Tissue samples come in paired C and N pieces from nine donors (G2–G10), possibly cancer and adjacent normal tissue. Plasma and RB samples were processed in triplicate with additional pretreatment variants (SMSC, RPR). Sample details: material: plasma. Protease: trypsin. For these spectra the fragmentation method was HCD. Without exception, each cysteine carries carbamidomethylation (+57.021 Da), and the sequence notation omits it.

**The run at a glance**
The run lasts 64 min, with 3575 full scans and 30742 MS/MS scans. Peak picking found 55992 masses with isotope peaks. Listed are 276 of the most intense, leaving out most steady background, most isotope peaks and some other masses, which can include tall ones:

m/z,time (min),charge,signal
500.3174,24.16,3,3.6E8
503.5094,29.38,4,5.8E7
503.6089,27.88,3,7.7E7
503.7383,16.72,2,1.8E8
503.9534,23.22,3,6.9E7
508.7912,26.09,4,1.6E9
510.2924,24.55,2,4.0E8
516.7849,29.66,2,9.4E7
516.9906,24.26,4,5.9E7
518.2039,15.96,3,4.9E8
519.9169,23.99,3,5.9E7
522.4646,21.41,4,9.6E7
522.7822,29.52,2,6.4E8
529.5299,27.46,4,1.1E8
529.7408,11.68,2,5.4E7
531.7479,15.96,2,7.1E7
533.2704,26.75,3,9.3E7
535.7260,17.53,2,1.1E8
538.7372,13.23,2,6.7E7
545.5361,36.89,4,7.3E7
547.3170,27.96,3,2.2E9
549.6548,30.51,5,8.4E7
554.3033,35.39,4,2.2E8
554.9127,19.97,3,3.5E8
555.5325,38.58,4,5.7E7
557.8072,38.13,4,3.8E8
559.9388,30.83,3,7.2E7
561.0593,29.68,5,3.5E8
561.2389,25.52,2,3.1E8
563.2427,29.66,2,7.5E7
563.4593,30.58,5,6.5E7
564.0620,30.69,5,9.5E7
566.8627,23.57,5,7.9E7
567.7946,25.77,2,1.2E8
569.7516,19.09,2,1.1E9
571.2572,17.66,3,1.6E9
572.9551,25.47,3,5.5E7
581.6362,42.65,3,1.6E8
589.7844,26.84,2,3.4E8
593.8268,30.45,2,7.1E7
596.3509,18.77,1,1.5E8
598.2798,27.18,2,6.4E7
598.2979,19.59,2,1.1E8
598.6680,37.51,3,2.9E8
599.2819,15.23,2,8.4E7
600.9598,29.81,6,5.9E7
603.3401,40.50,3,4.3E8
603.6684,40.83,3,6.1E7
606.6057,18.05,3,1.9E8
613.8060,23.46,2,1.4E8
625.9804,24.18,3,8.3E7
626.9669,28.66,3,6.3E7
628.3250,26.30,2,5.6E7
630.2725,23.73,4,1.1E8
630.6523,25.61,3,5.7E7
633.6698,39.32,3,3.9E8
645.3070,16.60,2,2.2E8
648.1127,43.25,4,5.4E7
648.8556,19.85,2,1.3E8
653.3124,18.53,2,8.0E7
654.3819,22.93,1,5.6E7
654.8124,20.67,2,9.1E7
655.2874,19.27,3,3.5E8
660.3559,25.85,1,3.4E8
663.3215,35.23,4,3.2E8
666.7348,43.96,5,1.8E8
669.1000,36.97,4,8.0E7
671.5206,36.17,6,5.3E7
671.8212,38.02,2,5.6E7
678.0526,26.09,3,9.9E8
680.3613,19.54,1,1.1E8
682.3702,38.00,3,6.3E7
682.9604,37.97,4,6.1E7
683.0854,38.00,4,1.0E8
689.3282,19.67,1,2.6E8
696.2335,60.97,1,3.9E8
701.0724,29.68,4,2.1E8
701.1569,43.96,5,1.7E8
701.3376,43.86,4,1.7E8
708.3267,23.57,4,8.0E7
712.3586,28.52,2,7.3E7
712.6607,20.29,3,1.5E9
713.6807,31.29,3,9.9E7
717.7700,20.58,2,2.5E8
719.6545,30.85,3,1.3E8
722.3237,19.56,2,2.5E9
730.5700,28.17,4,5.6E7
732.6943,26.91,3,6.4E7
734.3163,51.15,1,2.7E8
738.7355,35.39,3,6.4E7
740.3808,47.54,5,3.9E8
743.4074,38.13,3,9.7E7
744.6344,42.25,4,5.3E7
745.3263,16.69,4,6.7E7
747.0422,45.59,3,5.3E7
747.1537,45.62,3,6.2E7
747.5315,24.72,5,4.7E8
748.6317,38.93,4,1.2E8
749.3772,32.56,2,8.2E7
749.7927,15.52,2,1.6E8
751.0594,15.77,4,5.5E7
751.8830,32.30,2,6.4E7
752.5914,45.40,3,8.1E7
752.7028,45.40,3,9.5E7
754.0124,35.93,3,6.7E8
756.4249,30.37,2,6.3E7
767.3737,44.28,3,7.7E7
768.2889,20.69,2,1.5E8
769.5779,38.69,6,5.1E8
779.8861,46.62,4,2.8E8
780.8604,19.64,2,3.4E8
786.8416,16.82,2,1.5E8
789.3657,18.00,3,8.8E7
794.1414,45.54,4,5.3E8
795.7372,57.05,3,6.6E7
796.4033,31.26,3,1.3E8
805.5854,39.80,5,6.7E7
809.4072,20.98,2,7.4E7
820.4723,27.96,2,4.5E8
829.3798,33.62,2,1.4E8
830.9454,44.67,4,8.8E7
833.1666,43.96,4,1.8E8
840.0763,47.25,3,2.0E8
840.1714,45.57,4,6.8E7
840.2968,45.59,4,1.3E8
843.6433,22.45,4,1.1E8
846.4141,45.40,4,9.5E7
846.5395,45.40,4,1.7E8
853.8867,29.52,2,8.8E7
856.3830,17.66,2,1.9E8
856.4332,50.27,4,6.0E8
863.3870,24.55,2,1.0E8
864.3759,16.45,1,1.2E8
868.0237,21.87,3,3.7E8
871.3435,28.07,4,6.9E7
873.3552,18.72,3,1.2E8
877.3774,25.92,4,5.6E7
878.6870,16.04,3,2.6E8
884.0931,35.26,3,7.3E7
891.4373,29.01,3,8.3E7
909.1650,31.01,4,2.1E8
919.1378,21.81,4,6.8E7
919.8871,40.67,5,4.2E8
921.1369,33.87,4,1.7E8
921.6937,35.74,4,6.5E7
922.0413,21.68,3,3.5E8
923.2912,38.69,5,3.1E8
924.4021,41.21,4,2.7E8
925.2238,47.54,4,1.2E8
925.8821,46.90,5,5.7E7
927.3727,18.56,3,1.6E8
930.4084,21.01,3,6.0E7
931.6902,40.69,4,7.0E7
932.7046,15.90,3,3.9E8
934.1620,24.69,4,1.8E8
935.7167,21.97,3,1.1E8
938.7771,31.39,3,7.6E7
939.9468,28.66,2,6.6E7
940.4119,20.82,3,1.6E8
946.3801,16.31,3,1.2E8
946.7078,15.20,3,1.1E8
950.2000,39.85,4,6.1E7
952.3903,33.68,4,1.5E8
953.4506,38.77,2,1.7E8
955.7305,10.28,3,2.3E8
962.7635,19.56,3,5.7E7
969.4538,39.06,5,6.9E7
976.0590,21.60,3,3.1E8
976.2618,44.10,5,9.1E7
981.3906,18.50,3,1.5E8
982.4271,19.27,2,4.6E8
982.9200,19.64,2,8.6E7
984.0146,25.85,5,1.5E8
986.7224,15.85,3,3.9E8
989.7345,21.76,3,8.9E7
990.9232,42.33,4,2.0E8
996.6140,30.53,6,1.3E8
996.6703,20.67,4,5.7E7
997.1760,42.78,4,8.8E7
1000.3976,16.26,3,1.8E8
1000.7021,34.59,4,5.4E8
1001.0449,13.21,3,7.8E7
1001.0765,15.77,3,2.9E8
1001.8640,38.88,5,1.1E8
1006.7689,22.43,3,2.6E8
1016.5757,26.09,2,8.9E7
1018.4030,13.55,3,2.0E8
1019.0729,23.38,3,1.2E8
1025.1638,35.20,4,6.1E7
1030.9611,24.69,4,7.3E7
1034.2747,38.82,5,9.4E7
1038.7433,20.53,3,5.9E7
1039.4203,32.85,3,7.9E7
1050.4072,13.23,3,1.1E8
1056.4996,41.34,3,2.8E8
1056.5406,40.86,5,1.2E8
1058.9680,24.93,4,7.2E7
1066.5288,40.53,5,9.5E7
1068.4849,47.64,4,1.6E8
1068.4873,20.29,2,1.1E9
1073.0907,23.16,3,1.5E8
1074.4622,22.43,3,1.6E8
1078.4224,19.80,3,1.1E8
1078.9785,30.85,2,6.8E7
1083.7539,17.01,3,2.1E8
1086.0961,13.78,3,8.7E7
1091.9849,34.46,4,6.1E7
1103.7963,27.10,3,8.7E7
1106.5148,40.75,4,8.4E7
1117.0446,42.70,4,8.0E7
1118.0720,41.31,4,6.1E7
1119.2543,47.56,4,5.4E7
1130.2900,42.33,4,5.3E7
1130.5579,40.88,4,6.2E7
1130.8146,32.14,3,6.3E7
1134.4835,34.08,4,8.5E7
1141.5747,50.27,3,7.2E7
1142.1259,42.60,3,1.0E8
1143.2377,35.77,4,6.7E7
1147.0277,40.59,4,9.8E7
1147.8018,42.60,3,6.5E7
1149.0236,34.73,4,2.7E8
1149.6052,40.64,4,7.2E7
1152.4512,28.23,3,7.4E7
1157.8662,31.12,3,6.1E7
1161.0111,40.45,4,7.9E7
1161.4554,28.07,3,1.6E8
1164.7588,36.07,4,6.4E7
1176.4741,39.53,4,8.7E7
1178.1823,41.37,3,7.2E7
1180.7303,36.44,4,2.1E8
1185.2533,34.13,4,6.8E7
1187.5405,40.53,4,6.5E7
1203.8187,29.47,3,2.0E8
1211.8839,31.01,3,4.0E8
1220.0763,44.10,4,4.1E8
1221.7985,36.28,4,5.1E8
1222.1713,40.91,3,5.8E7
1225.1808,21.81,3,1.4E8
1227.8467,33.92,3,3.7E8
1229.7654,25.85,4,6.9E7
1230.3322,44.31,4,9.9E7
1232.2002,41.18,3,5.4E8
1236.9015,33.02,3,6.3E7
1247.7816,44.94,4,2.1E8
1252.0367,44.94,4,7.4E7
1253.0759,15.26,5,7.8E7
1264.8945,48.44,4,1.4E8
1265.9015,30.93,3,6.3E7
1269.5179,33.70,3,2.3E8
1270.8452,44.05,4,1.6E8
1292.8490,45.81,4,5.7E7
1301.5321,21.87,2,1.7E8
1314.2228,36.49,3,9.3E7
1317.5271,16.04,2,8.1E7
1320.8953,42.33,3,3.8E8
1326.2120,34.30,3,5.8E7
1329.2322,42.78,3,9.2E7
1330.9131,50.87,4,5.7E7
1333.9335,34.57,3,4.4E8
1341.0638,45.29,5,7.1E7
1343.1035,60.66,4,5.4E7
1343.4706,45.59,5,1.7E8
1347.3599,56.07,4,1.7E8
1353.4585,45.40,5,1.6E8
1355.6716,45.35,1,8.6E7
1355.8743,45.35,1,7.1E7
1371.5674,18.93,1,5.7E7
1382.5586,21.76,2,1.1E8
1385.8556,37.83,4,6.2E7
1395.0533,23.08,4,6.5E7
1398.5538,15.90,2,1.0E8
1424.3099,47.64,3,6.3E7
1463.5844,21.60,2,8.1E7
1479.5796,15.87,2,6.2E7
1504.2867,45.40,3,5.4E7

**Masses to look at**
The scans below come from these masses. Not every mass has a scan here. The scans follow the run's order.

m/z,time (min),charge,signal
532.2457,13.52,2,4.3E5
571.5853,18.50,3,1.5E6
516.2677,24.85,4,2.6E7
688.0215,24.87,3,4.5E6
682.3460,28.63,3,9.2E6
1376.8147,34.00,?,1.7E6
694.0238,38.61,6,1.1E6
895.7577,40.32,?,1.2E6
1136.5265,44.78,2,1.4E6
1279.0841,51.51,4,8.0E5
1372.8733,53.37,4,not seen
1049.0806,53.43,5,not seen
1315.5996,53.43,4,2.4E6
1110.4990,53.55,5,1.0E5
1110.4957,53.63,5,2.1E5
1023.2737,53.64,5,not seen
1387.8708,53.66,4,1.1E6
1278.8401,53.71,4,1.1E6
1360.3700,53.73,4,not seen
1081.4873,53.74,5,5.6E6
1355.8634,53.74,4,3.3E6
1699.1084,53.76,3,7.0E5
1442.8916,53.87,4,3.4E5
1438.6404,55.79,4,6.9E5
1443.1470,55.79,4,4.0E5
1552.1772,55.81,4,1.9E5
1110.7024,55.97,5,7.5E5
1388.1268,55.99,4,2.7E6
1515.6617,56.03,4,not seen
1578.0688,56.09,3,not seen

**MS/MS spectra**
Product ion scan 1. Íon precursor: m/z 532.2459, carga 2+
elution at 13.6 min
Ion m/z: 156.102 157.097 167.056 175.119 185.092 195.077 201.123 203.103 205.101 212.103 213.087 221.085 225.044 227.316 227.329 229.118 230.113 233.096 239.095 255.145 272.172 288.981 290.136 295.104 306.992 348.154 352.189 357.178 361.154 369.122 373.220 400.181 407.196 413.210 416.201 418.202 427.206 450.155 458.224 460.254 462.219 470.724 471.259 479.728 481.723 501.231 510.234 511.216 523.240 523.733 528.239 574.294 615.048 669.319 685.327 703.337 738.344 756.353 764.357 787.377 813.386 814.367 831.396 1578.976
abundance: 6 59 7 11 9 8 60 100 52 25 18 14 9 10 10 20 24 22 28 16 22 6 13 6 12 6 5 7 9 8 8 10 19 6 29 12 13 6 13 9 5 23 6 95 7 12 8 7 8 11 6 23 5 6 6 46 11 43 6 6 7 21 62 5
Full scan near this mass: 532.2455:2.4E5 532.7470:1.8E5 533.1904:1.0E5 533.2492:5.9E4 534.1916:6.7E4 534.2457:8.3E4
Assignment: TMQENSTPR
Confidence in the match: high
Annotated peaks: y1 175.12, a2 205.10, b2 233.10, y2-NH3 255.15, y2 272.17, b3 361.15, y3 373.22, int NSTP 400.18, y7-H2O++ 407.20, y7++ 416.20, y4 460.25, y8++ 481.72, precursor-H2O++ 523.24, precursor-NH3++ 523.73, y5 574.29, y6-H2O 685.33, y6 703.34, y7-H2O 813.39, y7-NH3 814.37, y7 831.40

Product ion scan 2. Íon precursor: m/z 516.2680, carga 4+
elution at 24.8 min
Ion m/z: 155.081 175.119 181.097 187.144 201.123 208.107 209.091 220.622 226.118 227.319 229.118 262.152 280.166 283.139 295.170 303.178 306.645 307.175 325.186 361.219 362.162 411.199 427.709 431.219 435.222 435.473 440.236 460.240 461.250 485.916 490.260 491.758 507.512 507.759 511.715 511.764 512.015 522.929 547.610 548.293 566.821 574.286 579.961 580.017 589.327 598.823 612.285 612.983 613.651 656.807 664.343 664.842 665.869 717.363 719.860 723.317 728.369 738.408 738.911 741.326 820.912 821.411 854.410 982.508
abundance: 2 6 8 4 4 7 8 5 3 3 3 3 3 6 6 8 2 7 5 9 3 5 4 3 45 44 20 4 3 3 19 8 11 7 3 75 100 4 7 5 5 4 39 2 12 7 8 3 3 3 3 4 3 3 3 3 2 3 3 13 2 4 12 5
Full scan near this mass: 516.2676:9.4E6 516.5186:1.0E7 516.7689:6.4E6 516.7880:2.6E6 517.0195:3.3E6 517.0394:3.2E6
Assignment: QPVPGQQMTLKIEGDHGAR
Confidence in the match: high
Annotated peaks: int PG 155.08, y1 175.12, b2-H2O 208.11, b2-NH3 209.09, y4++ 220.62, b2 226.12, int PGQ 283.14, y3 303.18, y6++ 306.65, b3-H2O 307.18, b3 325.19, y7-H2O++ 362.16, int PGQQ 411.20, y8++ 427.71, y16++++ 435.22, y16++++ isotope 435.47, y4 440.24, b5-H2O 461.25, y13+++ 485.92, y9++ 491.76, precursor-H2O++++ 511.76, precursor-NH3++++ 512.02, y15+++ 547.61, y10++ 548.29, y16+++ 579.96, y11++ 598.82, y6 612.29, y17+++ 612.98, y12++ 664.34, y12++ isotope 664.84, b7-H2O 717.36, y13-NH3++ 719.86, y7-H2O 723.32, y13++ 728.37, y7 741.33, y15++ 820.91, y8 854.41, y9 982.51

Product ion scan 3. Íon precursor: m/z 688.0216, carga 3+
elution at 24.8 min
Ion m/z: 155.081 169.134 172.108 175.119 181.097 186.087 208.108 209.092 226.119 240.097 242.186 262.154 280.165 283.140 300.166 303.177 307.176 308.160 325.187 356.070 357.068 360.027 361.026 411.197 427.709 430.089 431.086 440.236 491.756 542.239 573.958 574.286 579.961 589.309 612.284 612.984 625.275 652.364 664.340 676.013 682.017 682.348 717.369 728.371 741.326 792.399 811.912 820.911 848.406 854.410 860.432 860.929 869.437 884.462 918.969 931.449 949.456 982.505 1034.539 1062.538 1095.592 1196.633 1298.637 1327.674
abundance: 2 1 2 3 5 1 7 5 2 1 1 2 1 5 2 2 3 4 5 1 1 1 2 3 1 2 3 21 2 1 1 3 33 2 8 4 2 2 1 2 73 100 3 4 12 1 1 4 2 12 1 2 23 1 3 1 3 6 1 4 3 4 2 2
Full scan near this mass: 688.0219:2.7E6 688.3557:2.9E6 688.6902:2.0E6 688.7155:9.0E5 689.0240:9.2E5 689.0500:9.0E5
The same neutral mass as scan 2, in a different charge state and at about the same time. Recurring here: scan 2's y8++, y9, y9++, y12++, y13++, y15++, y16+++ and y17+++.
Assignment: QPVPGQQMTLKIEGDHGAR
Confidence in the match: high
Annotated peaks: int PG 155.08, y1 175.12, int GQ 186.09, b2-H2O 208.11, b2-NH3 209.09, b2 226.12, int LK 242.19, int PGQ 283.14, y3 303.18, b3-H2O 307.18, b3-NH3 308.16, b3 325.19, int PGQQ 411.20, y8++ 427.71, y4 440.24, y9++ 491.76, int PGQQM 542.24, y16+++ 579.96, b6-H2O 589.31, y6 612.28, y17+++ 612.98, b12-H2O++ 652.36, y12++ 664.34, precursor-H2O+++ 682.02, precursor-NH3+++ 682.35, b7-H2O 717.37, y13++ 728.37, y7 741.33, y14++ 792.40, b15++ 811.91, y15++ 820.91, b8-H2O 848.41, y8 854.41, y16-H2O++ 860.43, y16-NH3++ 860.93, y16++ 869.44, y17++ 918.97, b9-H2O 949.46, y9 982.51, b10-H2O 1062.54, y10 1095.59, y11 1196.63, y12 1327.67

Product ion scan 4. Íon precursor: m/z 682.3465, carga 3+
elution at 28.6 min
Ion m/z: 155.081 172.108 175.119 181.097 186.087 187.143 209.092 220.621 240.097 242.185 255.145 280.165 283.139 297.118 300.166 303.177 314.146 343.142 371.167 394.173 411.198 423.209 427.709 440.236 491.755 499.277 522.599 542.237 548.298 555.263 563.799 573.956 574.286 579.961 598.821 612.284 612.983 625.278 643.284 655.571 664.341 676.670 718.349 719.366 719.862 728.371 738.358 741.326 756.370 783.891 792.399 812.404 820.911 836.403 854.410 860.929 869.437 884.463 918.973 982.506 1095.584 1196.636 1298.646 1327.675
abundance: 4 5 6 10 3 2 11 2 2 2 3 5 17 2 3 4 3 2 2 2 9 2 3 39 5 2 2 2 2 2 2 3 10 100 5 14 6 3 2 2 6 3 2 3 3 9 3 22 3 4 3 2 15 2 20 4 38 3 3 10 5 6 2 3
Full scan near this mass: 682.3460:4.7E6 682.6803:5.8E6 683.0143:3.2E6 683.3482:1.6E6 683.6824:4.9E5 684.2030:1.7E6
Against scan 2, this peptide measures about 17.03 Da lighter. The peaks in common include that scan's y9++, y10++, y11++, y12++, y13++, y15++, y16+++ and y17+++. Moved by the same mass: that scan's b2 to 209.09.
Assignment: (pyro)-QPVPGQQMTLKIEGDHGAR
Confidence in the match: high
Annotated peaks: int PG 155.08, y1 175.12, a2 181.10, int GQ 186.09, b2 209.09, y4++ 220.62, int LK 242.19, a3 280.17, int PGQ 283.14, y3 303.18, int GQQ 314.15, y7++ 371.17, int PGQQ 411.20, y4-NH3 423.21, y8++ 427.71, y4 440.24, y9++ 491.76, int PGQQM 542.24, y10++ 548.30, y5 555.26, y16+++ 579.96, y11++ 598.82, y6 612.28, y17+++ 612.98, int PGQQMT 643.28, y12++ 664.34, precursor-NH3+++ 676.67, b7 718.35, y13-H2O++ 719.37, y13-NH3++ 719.86, y13++ 728.37, y7 741.33, y14-NH3++ 783.89, y14++ 792.40, y15-NH3++ 812.40, y15++ 820.91, y8-H2O 836.40, y8 854.41, y16-NH3++ 860.93, y16++ 869.44, y17++ 918.97, y9 982.51, y10 1095.58, y11 1196.64, y12 1327.68

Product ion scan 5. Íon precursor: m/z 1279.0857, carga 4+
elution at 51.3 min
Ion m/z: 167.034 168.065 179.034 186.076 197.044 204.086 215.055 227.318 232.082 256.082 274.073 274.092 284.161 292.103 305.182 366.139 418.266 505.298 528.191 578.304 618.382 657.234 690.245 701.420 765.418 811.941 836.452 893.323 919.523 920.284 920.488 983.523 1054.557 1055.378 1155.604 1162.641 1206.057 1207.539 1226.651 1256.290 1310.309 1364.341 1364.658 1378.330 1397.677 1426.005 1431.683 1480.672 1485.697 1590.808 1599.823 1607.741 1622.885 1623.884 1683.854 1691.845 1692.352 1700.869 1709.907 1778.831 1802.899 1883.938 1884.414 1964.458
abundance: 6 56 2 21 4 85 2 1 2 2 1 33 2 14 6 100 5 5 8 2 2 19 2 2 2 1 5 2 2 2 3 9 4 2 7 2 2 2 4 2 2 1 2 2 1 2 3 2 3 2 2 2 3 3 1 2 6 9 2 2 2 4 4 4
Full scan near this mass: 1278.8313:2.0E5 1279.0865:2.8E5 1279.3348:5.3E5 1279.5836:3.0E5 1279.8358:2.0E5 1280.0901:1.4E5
Assignment: QLAHQSN(HexNAc4Hex5NeuAc1)STNIFFSPVSIATAFAM(ox)LSLGTK with an M+2 precursor
Confidence in the match: fairly high
Annotated peaks: HexNAc-2H2O 168.07, HexNAc-H2O 186.08, HexNAc 204.09, NeuAc-H2O 274.09, int SPV 284.16, NeuAc 292.10, y3 305.18, HexHexNAc 366.14, y4 418.27, y5 505.30, Hex2HexNAc 528.19, b5 578.30, y6 618.38, HexHexNAcNeuAc 657.23, y7-CH4SO 701.42, y7 765.42, y16++ 811.94, y8 836.45, y9-CH4SO 919.52, y18-NH3++ 920.49, y9 983.52, y10 1054.56, y11 1155.60, y12-CH4SO 1162.64, y12 1226.65, y16 1622.89, y16 isotope 1623.88, Y1++ 1700.87, y17 1709.91, Y4++ 1964.46

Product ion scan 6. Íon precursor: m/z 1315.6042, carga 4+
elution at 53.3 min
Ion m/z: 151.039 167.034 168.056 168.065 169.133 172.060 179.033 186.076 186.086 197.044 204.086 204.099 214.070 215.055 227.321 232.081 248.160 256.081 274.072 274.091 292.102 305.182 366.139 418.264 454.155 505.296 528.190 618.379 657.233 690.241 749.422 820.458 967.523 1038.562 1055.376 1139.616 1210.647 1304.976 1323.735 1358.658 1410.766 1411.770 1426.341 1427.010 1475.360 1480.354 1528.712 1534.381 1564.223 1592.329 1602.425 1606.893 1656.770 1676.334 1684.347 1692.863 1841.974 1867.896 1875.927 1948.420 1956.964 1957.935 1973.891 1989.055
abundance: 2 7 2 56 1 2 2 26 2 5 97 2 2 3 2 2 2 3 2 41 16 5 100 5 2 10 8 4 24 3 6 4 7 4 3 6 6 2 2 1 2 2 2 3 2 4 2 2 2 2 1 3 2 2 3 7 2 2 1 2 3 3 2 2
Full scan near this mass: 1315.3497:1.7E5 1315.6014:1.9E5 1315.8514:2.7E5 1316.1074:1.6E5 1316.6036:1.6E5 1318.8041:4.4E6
Assignment: QLAHQSN(HexNAc4Hex6NeuAc1)STNIFFSPVSIATAFAMLSLGTK with an M+2 precursor
Confidence in the match: fairly high
Annotated peaks: HexNAc-2H2O 168.07, HexNAc-H2O 186.08, HexNAc 204.09, y2 248.16, NeuAc-H2O 274.09, NeuAc 292.10, y3 305.18, HexHexNAc 366.14, y4 418.26, y5 505.30, Hex2HexNAc 528.19, y6 618.38, HexHexNAcNeuAc 657.23, y7 749.42, y8 820.46, y9 967.52, y10 1038.56, y11 1139.62, y12 1210.65, y13 1323.74, Y5+++ 1358.66, y14 1410.77, y14 isotope 1411.77, y16 1606.89, Y1++ 1692.86

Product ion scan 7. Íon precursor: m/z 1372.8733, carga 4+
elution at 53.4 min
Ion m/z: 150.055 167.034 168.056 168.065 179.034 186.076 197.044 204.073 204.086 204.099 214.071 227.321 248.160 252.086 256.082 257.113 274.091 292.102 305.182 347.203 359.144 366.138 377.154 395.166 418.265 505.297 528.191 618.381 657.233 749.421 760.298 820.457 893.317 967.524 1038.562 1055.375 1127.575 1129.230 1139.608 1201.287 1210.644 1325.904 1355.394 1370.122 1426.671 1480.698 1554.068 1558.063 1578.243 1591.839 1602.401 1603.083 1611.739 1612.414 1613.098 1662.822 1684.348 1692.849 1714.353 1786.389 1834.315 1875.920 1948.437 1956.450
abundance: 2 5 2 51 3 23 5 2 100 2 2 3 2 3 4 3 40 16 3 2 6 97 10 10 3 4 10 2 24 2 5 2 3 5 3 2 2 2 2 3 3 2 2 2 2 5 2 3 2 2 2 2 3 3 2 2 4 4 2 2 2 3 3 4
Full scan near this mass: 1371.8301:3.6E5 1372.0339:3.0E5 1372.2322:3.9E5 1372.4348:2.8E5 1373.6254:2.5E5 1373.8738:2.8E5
Assignment: QLAHQSNSTNIFFSPVSIATAFAMLSLGTK plus an N-glycan near 2305 Da; its composition is open, taking the precursor as the M+2 isotope peak
Confidence in the match: fairly high
Annotated peaks: HexNAc-2H2O 168.07, HexNAc-H2O 186.08, HexNAc 204.09, y2 248.16, y3 305.18, HexHexNAc 366.14, y4 418.27, y5 505.30, Hex2HexNAc 528.19, y6 618.38, y7 749.42, y8 820.46, y9 967.52, y10 1038.56, y11 1139.61, y12 1210.64, Y1++ 1692.85, Y4++ 1956.45

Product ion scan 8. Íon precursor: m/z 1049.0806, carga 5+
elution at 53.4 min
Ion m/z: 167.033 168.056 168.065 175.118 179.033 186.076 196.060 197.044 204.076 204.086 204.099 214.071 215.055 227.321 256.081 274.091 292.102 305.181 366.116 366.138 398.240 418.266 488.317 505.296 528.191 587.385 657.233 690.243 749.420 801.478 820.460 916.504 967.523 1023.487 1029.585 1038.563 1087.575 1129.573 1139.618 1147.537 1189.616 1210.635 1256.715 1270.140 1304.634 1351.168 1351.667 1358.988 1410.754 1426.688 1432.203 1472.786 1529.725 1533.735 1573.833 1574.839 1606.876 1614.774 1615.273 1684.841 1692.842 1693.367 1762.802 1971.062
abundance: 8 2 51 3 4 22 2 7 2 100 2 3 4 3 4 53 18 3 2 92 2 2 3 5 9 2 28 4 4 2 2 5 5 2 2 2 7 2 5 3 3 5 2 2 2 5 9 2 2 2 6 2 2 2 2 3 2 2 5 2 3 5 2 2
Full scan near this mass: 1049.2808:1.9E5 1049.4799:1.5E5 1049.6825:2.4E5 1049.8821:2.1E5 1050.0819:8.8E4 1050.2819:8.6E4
Assignment: QLAHQSN(HexNAc4Hex5Fuc1NeuAc1)STNIFFSPVSIATAFAMLSLGTK
Confidence in the match: fairly high
Annotated peaks: HexNAc-2H2O 168.07, HexNAc-H2O 186.08, HexNAc 204.09, NeuAc-H2O 274.09, NeuAc 292.10, y3 305.18, HexHexNAc 366.14, y4 418.27, y5 505.30, Hex2HexNAc 528.19, HexHexNAcNeuAc 657.23, y7 749.42, y8 820.46, y9 967.52, y10 1038.56, y11 1139.62, y12 1210.64, Y4+++ 1304.63, y14 1410.75, y16 1606.88, Y1++ 1692.84, y19-NH3 1971.06

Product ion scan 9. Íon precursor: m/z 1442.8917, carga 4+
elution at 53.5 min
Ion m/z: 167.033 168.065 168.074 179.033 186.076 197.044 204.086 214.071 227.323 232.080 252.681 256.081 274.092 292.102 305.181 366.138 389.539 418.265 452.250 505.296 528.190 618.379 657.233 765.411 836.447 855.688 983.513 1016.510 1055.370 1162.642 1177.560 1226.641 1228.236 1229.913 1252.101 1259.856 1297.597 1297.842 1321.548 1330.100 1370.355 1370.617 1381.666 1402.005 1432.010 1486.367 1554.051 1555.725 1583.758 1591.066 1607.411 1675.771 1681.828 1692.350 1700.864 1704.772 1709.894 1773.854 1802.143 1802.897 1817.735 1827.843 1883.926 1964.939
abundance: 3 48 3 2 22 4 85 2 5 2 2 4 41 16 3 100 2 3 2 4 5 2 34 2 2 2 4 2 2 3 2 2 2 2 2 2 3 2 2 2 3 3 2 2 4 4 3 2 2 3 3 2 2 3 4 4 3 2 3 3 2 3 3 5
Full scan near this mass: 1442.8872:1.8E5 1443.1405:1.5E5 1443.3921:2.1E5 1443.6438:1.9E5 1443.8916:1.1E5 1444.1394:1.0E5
Assignment: no reliable match

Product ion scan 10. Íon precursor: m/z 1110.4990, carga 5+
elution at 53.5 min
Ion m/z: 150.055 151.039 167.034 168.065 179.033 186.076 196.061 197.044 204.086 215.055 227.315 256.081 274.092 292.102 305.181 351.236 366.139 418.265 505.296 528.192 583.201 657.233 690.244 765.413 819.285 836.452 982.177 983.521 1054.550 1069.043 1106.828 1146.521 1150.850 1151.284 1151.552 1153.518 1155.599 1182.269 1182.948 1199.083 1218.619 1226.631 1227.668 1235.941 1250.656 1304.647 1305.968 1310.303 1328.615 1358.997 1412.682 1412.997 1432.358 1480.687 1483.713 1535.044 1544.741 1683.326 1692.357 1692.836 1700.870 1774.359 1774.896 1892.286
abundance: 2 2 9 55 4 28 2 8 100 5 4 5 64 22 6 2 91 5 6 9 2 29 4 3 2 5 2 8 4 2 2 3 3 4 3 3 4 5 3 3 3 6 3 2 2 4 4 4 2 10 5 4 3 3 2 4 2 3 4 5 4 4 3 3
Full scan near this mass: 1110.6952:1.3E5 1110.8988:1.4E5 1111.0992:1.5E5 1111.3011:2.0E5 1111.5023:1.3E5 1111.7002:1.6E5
Assignment: no reliable match

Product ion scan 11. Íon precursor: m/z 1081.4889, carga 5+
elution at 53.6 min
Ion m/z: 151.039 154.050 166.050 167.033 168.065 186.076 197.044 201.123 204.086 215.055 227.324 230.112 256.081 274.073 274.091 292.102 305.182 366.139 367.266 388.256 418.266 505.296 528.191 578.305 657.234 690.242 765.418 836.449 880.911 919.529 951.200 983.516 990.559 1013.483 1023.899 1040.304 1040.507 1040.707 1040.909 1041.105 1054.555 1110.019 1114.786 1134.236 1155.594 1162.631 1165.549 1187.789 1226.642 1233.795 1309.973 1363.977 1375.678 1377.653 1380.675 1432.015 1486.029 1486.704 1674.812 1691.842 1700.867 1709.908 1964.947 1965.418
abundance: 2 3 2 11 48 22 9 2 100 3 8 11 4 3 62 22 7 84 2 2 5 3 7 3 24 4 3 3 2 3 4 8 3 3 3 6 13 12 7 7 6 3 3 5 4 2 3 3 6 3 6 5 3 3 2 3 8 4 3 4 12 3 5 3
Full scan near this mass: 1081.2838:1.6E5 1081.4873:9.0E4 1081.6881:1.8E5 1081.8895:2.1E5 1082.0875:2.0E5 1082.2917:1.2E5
Assignment: QLAHQSN(HexNAc4Hex5NeuAc2)STNIFFSPVSIATAFAM(ox)LSLGTK with an M+1 precursor
Confidence in the match: fairly high
Annotated peaks: HexNAc-2H2O 168.07, HexNAc-H2O 186.08, y4-NH3++ 201.12, HexNAc 204.09, NeuAc-H2O 274.09, NeuAc 292.10, y3 305.18, HexHexNAc 366.14, y4 418.27, y5 505.30, Hex2HexNAc 528.19, b5 578.31, HexHexNAcNeuAc 657.23, y7 765.42, y8 836.45, y9 983.52, y10-CH4SO 990.56, y10 1054.56, Y1+++ 1134.24, y11 1155.59, y12 1226.64, Y4+++ 1309.97, Y5+++ 1363.98, Y1++ 1700.87, y17 1709.91

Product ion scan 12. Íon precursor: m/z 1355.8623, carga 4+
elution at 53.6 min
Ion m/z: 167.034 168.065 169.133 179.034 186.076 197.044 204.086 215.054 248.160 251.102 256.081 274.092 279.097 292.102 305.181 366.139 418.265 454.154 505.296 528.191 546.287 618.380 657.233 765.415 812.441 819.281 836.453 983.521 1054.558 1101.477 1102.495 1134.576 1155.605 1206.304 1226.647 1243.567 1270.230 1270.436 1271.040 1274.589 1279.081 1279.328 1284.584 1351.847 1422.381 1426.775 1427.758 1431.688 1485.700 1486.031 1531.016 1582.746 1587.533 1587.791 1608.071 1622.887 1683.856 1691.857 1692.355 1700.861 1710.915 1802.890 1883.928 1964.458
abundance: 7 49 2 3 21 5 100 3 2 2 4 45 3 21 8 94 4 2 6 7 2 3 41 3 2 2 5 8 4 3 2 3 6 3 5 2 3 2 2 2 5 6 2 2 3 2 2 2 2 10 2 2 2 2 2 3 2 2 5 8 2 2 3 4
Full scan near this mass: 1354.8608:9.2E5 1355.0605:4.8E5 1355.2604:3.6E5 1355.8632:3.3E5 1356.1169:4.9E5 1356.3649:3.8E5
Assignment: QLAHQSNSTNIFFSPVSIATAFAM(ox)LSLGTK with an N-glycan of about 2223 Da, composition not settled
Confidence in the match: fairly high
Annotated peaks: HexNAc-2H2O 168.07, HexNAc-H2O 186.08, HexNAc 204.09, y2 248.16, y3 305.18, HexHexNAc 366.14, y4 418.27, y5 505.30, Hex2HexNAc 528.19, y6 618.38, y7 765.42, y8 836.45, y9 983.52, y10 1054.56, y11 1155.61, y12 1226.65, y16 1622.89, Y1++ 1700.86, Y4++ 1964.46

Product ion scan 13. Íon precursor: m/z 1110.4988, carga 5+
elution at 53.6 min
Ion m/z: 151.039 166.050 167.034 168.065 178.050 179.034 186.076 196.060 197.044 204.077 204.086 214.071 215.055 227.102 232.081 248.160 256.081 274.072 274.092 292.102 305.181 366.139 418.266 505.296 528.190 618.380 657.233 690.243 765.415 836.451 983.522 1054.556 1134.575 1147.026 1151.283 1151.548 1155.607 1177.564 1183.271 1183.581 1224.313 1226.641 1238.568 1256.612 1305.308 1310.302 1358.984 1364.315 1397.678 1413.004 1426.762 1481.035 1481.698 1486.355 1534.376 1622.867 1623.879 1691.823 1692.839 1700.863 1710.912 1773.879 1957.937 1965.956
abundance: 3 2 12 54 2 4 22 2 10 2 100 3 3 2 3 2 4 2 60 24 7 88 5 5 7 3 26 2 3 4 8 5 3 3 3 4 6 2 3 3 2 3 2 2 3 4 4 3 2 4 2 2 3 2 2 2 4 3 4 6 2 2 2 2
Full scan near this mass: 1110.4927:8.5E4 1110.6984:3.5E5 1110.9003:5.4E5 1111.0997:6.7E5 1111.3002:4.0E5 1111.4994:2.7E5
Assignment: QLAHQSN(HexNAc4Hex5Fuc1NeuAc2)STNIFFSPVSIATAFAM(ox)LSLGTK
Confidence in the match: fairly high
Annotated peaks: HexNAc-2H2O 168.07, HexNAc-H2O 186.08, HexNAc 204.09, y2 248.16, NeuAc-H2O 274.09, NeuAc 292.10, y3 305.18, HexHexNAc 366.14, y4 418.27, y5 505.30, Hex2HexNAc 528.19, y6 618.38, HexHexNAcNeuAc 657.23, y7 765.42, y8 836.45, y9 983.52, y10 1054.56, y11 1155.61, b11-NH3 1177.56, y12 1226.64, y14 1426.76, y16 1622.87, y16 isotope 1623.88, Y1++ 1700.86, Y1+Fuc++ 1773.88

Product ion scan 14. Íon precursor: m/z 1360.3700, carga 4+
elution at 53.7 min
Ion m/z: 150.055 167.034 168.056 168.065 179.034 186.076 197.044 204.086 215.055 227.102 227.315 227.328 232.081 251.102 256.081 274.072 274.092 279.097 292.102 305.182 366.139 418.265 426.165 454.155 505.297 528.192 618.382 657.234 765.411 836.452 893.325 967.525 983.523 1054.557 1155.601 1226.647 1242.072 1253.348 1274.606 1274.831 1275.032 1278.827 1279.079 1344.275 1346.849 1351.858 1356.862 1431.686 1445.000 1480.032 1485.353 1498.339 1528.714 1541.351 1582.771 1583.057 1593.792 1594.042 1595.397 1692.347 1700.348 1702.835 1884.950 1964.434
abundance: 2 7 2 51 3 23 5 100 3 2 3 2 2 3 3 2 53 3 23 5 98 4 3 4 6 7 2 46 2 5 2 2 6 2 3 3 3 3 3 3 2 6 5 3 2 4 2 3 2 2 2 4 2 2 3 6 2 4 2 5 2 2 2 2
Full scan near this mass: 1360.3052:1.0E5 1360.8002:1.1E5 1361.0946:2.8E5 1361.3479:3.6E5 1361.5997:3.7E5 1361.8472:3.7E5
Assignment: none found

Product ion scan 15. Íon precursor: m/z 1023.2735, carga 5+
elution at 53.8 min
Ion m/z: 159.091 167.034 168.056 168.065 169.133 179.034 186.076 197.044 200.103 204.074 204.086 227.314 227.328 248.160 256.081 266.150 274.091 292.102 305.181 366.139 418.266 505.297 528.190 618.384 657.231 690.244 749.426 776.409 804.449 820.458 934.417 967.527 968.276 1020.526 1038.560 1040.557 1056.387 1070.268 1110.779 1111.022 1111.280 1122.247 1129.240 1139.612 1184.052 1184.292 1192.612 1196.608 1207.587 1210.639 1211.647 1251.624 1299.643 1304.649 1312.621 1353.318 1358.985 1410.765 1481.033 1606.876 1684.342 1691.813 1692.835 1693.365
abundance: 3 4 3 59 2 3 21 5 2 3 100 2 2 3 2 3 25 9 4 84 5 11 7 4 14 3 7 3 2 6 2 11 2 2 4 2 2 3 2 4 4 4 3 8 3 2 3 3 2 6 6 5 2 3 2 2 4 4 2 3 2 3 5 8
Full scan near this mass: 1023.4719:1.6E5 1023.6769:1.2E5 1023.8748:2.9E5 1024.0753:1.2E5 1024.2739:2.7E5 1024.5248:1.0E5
Assignment: no peptide assigned

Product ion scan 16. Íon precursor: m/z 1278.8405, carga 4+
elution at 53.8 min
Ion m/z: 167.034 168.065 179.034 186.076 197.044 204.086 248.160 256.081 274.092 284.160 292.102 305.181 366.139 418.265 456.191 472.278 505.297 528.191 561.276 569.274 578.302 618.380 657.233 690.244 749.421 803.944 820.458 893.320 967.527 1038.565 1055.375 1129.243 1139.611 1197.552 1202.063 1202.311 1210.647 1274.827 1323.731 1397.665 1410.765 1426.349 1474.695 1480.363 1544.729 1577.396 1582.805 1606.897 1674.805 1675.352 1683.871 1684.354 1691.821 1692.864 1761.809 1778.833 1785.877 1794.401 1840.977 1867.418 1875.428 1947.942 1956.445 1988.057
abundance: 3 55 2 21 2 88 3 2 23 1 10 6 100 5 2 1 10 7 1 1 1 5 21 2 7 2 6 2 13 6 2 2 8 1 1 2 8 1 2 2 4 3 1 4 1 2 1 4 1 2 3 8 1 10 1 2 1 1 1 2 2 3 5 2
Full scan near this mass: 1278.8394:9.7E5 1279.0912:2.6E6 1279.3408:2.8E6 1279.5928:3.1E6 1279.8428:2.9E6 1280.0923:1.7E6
Assignment: QLAHQSNSTNIFFSPVSIATAFAMLSLGTK carrying about 1931 Da of N-glycan of unsettled composition
Confidence in the match: fairly high
Annotated peaks: HexNAc-2H2O 168.07, HexNAc-H2O 186.08, HexNAc 204.09, y2 248.16, int SPV 284.16, y3 305.18, HexHexNAc 366.14, y4 418.27, y5 505.30, Hex2HexNAc 528.19, b5-NH3 561.28, b5 578.30, y6 618.38, y7 749.42, y16++ 803.94, y8 820.46, y9 967.53, y10 1038.57, y11 1139.61, y12 1210.65, y13 1323.73, y14 1410.77, y16 1606.90, Y1++ 1692.86, Y2++ 1794.40, y18 1840.98, Y2+Fuc++ 1867.42, Y3++ 1875.43, Y4++ 1956.45, y19 1988.06

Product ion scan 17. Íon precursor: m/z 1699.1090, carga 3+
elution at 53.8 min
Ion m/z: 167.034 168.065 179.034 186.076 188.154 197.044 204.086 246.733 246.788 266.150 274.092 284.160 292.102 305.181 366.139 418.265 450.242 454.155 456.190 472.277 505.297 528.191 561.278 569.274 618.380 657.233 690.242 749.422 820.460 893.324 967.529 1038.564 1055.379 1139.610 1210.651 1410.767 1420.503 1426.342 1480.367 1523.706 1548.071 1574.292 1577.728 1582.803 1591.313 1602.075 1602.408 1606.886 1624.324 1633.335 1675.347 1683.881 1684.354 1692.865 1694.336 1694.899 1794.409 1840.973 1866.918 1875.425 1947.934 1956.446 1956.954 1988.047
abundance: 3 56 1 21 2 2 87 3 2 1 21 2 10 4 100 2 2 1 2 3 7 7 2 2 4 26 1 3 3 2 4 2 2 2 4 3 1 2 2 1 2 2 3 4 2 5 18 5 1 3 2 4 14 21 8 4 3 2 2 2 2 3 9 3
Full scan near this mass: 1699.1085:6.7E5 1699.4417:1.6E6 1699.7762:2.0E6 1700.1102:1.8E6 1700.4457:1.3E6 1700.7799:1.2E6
Assignment: QLAHQSN(HexNAc4Hex5NeuAc1)STNIFFSPVSIATAFAMLSLGTK
Confidence in the match: fairly high
Annotated peaks: HexNAc-2H2O 168.07, HexNAc-H2O 186.08, HexNAc 204.09, int SPV-H2O 266.15, NeuAc-H2O 274.09, int SPV 284.16, NeuAc 292.10, y3 305.18, HexHexNAc 366.14, y4 418.27, b4 450.24, y5 505.30, Hex2HexNAc 528.19, b5-NH3 561.28, y6 618.38, HexHexNAcNeuAc 657.23, y7 749.42, y8 820.46, y9 967.53, y10 1038.56, y11 1139.61, y12 1210.65, y14 1410.77, Y0++ 1591.31, y16 1606.89, Y1++ 1692.87, Y2++ 1794.41, y18 1840.97, Y3++ 1875.43, Y4++ 1956.45, Y4++ isotope 1956.95, y19 1988.05

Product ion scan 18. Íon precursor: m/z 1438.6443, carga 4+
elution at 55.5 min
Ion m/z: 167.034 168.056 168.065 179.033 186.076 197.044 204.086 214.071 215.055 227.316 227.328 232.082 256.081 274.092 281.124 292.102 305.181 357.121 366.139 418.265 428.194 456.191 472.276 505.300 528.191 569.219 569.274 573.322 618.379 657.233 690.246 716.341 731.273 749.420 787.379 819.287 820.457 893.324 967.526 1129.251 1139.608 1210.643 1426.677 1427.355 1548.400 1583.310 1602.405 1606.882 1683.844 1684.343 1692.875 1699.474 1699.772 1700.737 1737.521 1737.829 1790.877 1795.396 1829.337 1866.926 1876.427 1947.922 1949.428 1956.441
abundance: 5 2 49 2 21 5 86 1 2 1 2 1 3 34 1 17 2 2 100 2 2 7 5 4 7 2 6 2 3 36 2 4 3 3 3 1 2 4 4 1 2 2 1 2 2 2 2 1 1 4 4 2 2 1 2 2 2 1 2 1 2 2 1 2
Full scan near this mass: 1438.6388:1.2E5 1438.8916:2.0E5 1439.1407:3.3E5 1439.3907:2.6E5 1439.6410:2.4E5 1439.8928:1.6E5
Assignment: no reliable match

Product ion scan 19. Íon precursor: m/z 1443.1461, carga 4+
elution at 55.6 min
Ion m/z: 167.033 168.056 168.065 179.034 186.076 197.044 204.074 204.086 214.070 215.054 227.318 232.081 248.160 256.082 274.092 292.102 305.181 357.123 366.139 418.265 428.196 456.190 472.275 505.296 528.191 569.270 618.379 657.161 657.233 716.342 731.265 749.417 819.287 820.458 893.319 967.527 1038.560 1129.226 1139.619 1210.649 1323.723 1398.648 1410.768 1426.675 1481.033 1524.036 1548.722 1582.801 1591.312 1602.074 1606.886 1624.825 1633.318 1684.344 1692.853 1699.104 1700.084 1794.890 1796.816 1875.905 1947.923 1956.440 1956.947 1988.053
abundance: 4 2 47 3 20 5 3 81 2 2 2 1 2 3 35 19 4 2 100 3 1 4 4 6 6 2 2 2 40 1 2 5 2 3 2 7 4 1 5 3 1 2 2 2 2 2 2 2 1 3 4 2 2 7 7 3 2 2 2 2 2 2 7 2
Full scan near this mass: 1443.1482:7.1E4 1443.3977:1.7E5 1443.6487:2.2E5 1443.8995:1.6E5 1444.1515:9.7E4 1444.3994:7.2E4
Assignment: QLAHQSNSTNIFFSPVSIATAFAMLSLGTK plus an N-glycan near 2588 Da; its composition is open
Confidence in the match: fairly high
Annotated peaks: HexNAc-2H2O 168.07, HexNAc-H2O 186.08, HexNAc 204.09, y2 248.16, y3 305.18, HexHexNAc 366.14, y4 418.27, y5 505.30, Hex2HexNAc 528.19, y6 618.38, y7 749.42, y8 820.46, y9 967.53, y10 1038.56, y11 1139.62, y12 1210.65, y13 1323.72, y14 1410.77, Y0++ 1591.31, y16 1606.89, Y1++ 1692.85, Y4++ 1956.44, Y4++ isotope 1956.95, y19 1988.05

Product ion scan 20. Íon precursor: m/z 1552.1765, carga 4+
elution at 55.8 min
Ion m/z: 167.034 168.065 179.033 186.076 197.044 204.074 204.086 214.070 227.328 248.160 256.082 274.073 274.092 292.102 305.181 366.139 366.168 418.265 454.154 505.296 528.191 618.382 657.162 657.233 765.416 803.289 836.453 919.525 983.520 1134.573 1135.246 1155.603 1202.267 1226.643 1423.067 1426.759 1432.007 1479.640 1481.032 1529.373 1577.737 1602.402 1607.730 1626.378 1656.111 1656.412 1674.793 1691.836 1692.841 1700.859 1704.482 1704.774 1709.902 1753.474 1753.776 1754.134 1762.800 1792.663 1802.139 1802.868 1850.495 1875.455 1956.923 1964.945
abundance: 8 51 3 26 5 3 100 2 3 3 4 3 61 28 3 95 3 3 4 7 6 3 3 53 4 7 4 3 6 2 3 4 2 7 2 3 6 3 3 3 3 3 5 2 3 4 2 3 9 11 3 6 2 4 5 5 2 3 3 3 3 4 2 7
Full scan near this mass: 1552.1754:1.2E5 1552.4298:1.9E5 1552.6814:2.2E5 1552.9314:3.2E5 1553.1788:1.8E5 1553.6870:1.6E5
Assignment: unassigned

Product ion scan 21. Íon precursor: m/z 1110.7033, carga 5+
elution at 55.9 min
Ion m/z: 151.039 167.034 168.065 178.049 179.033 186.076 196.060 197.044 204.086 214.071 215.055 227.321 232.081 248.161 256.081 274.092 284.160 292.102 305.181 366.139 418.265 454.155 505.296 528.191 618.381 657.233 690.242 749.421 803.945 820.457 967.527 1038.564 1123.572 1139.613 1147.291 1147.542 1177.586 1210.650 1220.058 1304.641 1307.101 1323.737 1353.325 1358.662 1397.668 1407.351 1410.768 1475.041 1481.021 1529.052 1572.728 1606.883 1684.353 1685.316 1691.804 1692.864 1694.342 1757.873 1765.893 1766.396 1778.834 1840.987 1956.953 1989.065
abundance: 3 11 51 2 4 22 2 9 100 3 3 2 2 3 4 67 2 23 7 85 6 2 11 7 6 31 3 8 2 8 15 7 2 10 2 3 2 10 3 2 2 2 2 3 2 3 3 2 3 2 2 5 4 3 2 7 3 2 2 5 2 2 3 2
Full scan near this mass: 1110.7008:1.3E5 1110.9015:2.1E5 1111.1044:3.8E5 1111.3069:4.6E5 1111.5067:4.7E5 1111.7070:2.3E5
Assignment: QLAHQSNSTNIFFSPVSIATAFAMLSLGTK carrying about 2368 Da of N-glycan of unsettled composition
Confidence in the match: fairly high
Annotated peaks: HexNAc-2H2O 168.07, HexNAc-H2O 186.08, HexNAc 204.09, y2 248.16, NeuAc-H2O 274.09, int SPV 284.16, NeuAc 292.10, y3 305.18, HexHexNAc 366.14, y4 418.27, y5 505.30, Hex2HexNAc 528.19, y6 618.38, HexHexNAcNeuAc 657.23, y7 749.42, y16++ 803.95, y8 820.46, y9 967.53, y10 1038.56, y11 1139.61, Y1+Fuc+++ 1177.59, y12 1210.65, Y4+++ 1304.64, y13 1323.74, Y5+++ 1358.66, y14 1410.77, y16 1606.88, Y1++ 1692.86, Y1+Fuc++ 1765.89, Y1+Fuc++ isotope 1766.40, y18 1840.99

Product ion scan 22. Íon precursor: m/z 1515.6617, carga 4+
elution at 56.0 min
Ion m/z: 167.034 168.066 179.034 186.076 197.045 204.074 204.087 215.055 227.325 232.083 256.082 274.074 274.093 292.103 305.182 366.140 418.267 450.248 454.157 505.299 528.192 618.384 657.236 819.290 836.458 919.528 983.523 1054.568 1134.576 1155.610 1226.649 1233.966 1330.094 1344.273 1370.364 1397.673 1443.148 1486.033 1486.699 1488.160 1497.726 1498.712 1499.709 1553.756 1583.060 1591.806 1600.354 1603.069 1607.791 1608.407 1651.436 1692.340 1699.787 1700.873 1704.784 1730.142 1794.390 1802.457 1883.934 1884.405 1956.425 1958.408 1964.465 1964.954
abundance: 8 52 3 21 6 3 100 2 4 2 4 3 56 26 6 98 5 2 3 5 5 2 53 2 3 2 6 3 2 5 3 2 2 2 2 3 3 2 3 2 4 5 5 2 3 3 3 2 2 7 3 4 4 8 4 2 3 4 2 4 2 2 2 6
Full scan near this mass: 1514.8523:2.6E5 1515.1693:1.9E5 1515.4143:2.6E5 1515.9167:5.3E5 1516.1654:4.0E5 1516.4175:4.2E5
Assignment: QLAHQSN(HexNAc5Hex6NeuAc3)STNIFFSPVSIATAFAM(ox)LSLGTK with an M+1 precursor
Confidence in the match: fairly high
Annotated peaks: HexNAc-2H2O 168.07, HexNAc-H2O 186.08, HexNAc 204.09, NeuAc-H2O 274.09, NeuAc 292.10, y3 305.18, HexHexNAc 366.14, y4 418.27, b4 450.25, y5 505.30, Hex2HexNAc 528.19, y6 618.38, HexHexNAcNeuAc 657.24, y8 836.46, y9-CH4SO 919.53, y9 983.52, y10 1054.57, y11 1155.61, y12 1226.65, Y1++ 1700.87, Y4++ 1964.47, Y4++ isotope 1964.95

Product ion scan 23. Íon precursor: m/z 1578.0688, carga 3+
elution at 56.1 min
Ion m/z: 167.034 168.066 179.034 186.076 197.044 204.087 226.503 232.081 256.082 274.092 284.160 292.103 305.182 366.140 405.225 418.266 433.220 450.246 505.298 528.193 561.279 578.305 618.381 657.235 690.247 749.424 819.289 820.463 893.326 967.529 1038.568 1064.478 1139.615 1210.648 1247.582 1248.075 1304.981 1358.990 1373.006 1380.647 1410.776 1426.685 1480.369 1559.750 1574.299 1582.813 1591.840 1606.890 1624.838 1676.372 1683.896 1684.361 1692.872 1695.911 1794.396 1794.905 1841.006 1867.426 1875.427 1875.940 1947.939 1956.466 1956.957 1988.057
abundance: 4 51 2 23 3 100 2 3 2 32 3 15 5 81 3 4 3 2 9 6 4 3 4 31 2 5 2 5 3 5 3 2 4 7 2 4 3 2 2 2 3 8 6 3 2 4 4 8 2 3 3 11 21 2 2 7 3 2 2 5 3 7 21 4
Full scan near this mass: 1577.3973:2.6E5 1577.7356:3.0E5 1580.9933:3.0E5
Assignment: QLAHQSN(HexNAc3Hex4NeuAc1)STNIFFSPVSIATAFAMLSLGTK with an M+2 precursor
Confidence in the match: fairly high
Annotated peaks: HexNAc-2H2O 168.07, HexNAc-H2O 186.08, HexNAc 204.09, NeuAc-H2O 274.09, int SPV 284.16, NeuAc 292.10, y3 305.18, HexHexNAc 366.14, y4 418.27, b4-NH3 433.22, b4 450.25, y5 505.30, Hex2HexNAc 528.19, b5-NH3 561.28, b5 578.31, y6 618.38, HexHexNAcNeuAc 657.24, y7 749.42, y8 820.46, y9 967.53, y10 1038.57, b10-NH3 1064.48, y11 1139.62, y12 1210.65, y14 1410.78, y16 1606.89, Y1++ 1692.87, Y2++ 1794.40, Y2++ isotope 1794.91, y18 1841.01, Y3++ 1875.43, Y3++ isotope 1875.94, Y4++ 1956.47, Y4++ isotope 1956.96, y19 1988.06

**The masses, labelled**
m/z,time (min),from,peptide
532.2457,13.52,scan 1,TMQENSTPR
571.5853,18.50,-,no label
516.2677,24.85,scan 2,QPVPGQQMTLKIEGDHGAR
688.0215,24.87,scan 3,QPVPGQQMTLKIEGDHGAR
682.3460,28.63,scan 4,(pyro)-QPVPGQQMTLKIEGDHGAR
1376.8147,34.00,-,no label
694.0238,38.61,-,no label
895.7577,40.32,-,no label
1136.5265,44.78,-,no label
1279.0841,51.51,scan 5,QLAHQSN(HexNAc4Hex5NeuAc1)STNIFFSPVSIATAFAM(ox)LSLGTK with an M+2 precursor
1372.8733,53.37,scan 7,"QLAHQSNSTNIFFSPVSIATAFAMLSLGTK with an N-glycan of about 2305 Da, composition not settled, taking the precursor as the M+2 isotope peak"
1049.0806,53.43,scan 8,QLAHQSN(HexNAc4Hex5Fuc1NeuAc1)STNIFFSPVSIATAFAMLSLGTK
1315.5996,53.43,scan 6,QLAHQSN(HexNAc4Hex6NeuAc1)STNIFFSPVSIATAFAMLSLGTK with an M+2 precursor
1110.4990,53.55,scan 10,no label
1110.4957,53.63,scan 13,QLAHQSN(HexNAc4Hex5Fuc1NeuAc2)STNIFFSPVSIATAFAM(ox)LSLGTK
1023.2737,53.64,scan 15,no label
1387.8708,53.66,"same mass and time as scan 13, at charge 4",QLAHQSN(HexNAc4Hex5Fuc1NeuAc2)STNIFFSPVSIATAFAM(ox)LSLGTK
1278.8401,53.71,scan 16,"QLAHQSNSTNIFFSPVSIATAFAMLSLGTK, glycosylated (about 1931 Da of glycan, composition uncertain)"
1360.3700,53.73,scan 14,no label
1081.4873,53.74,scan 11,QLAHQSN(HexNAc4Hex5NeuAc2)STNIFFSPVSIATAFAM(ox)LSLGTK with an M+1 precursor
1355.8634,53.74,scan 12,QLAHQSNSTNIFFSPVSIATAFAM(ox)LSLGTK carrying about 2223 Da of N-glycan of unsettled composition
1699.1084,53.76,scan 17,QLAHQSN(HexNAc4Hex5NeuAc1)STNIFFSPVSIATAFAMLSLGTK
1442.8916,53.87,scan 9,no label
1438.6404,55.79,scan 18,no label
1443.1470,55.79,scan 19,QLAHQSNSTNIFFSPVSIATAFAMLSLGTK carrying about 2588 Da of N-glycan of unsettled composition
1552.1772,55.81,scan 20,no label
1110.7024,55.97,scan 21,QLAHQSNSTNIFFSPVSIATAFAMLSLGTK plus an N-glycan near 2368 Da; its composition is open
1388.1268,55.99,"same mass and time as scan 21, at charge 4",QLAHQSNSTNIFFSPVSIATAFAMLSLGTK carrying about 2368 Da of N-glycan of unsettled composition
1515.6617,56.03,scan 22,QLAHQSN(HexNAc5Hex6NeuAc3)STNIFFSPVSIATAFAM(ox)LSLGTK with an M+1 precursor
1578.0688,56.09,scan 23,QLAHQSN(HexNAc3Hex4NeuAc1)STNIFFSPVSIATAFAMLSLGTK with an M+2 precursor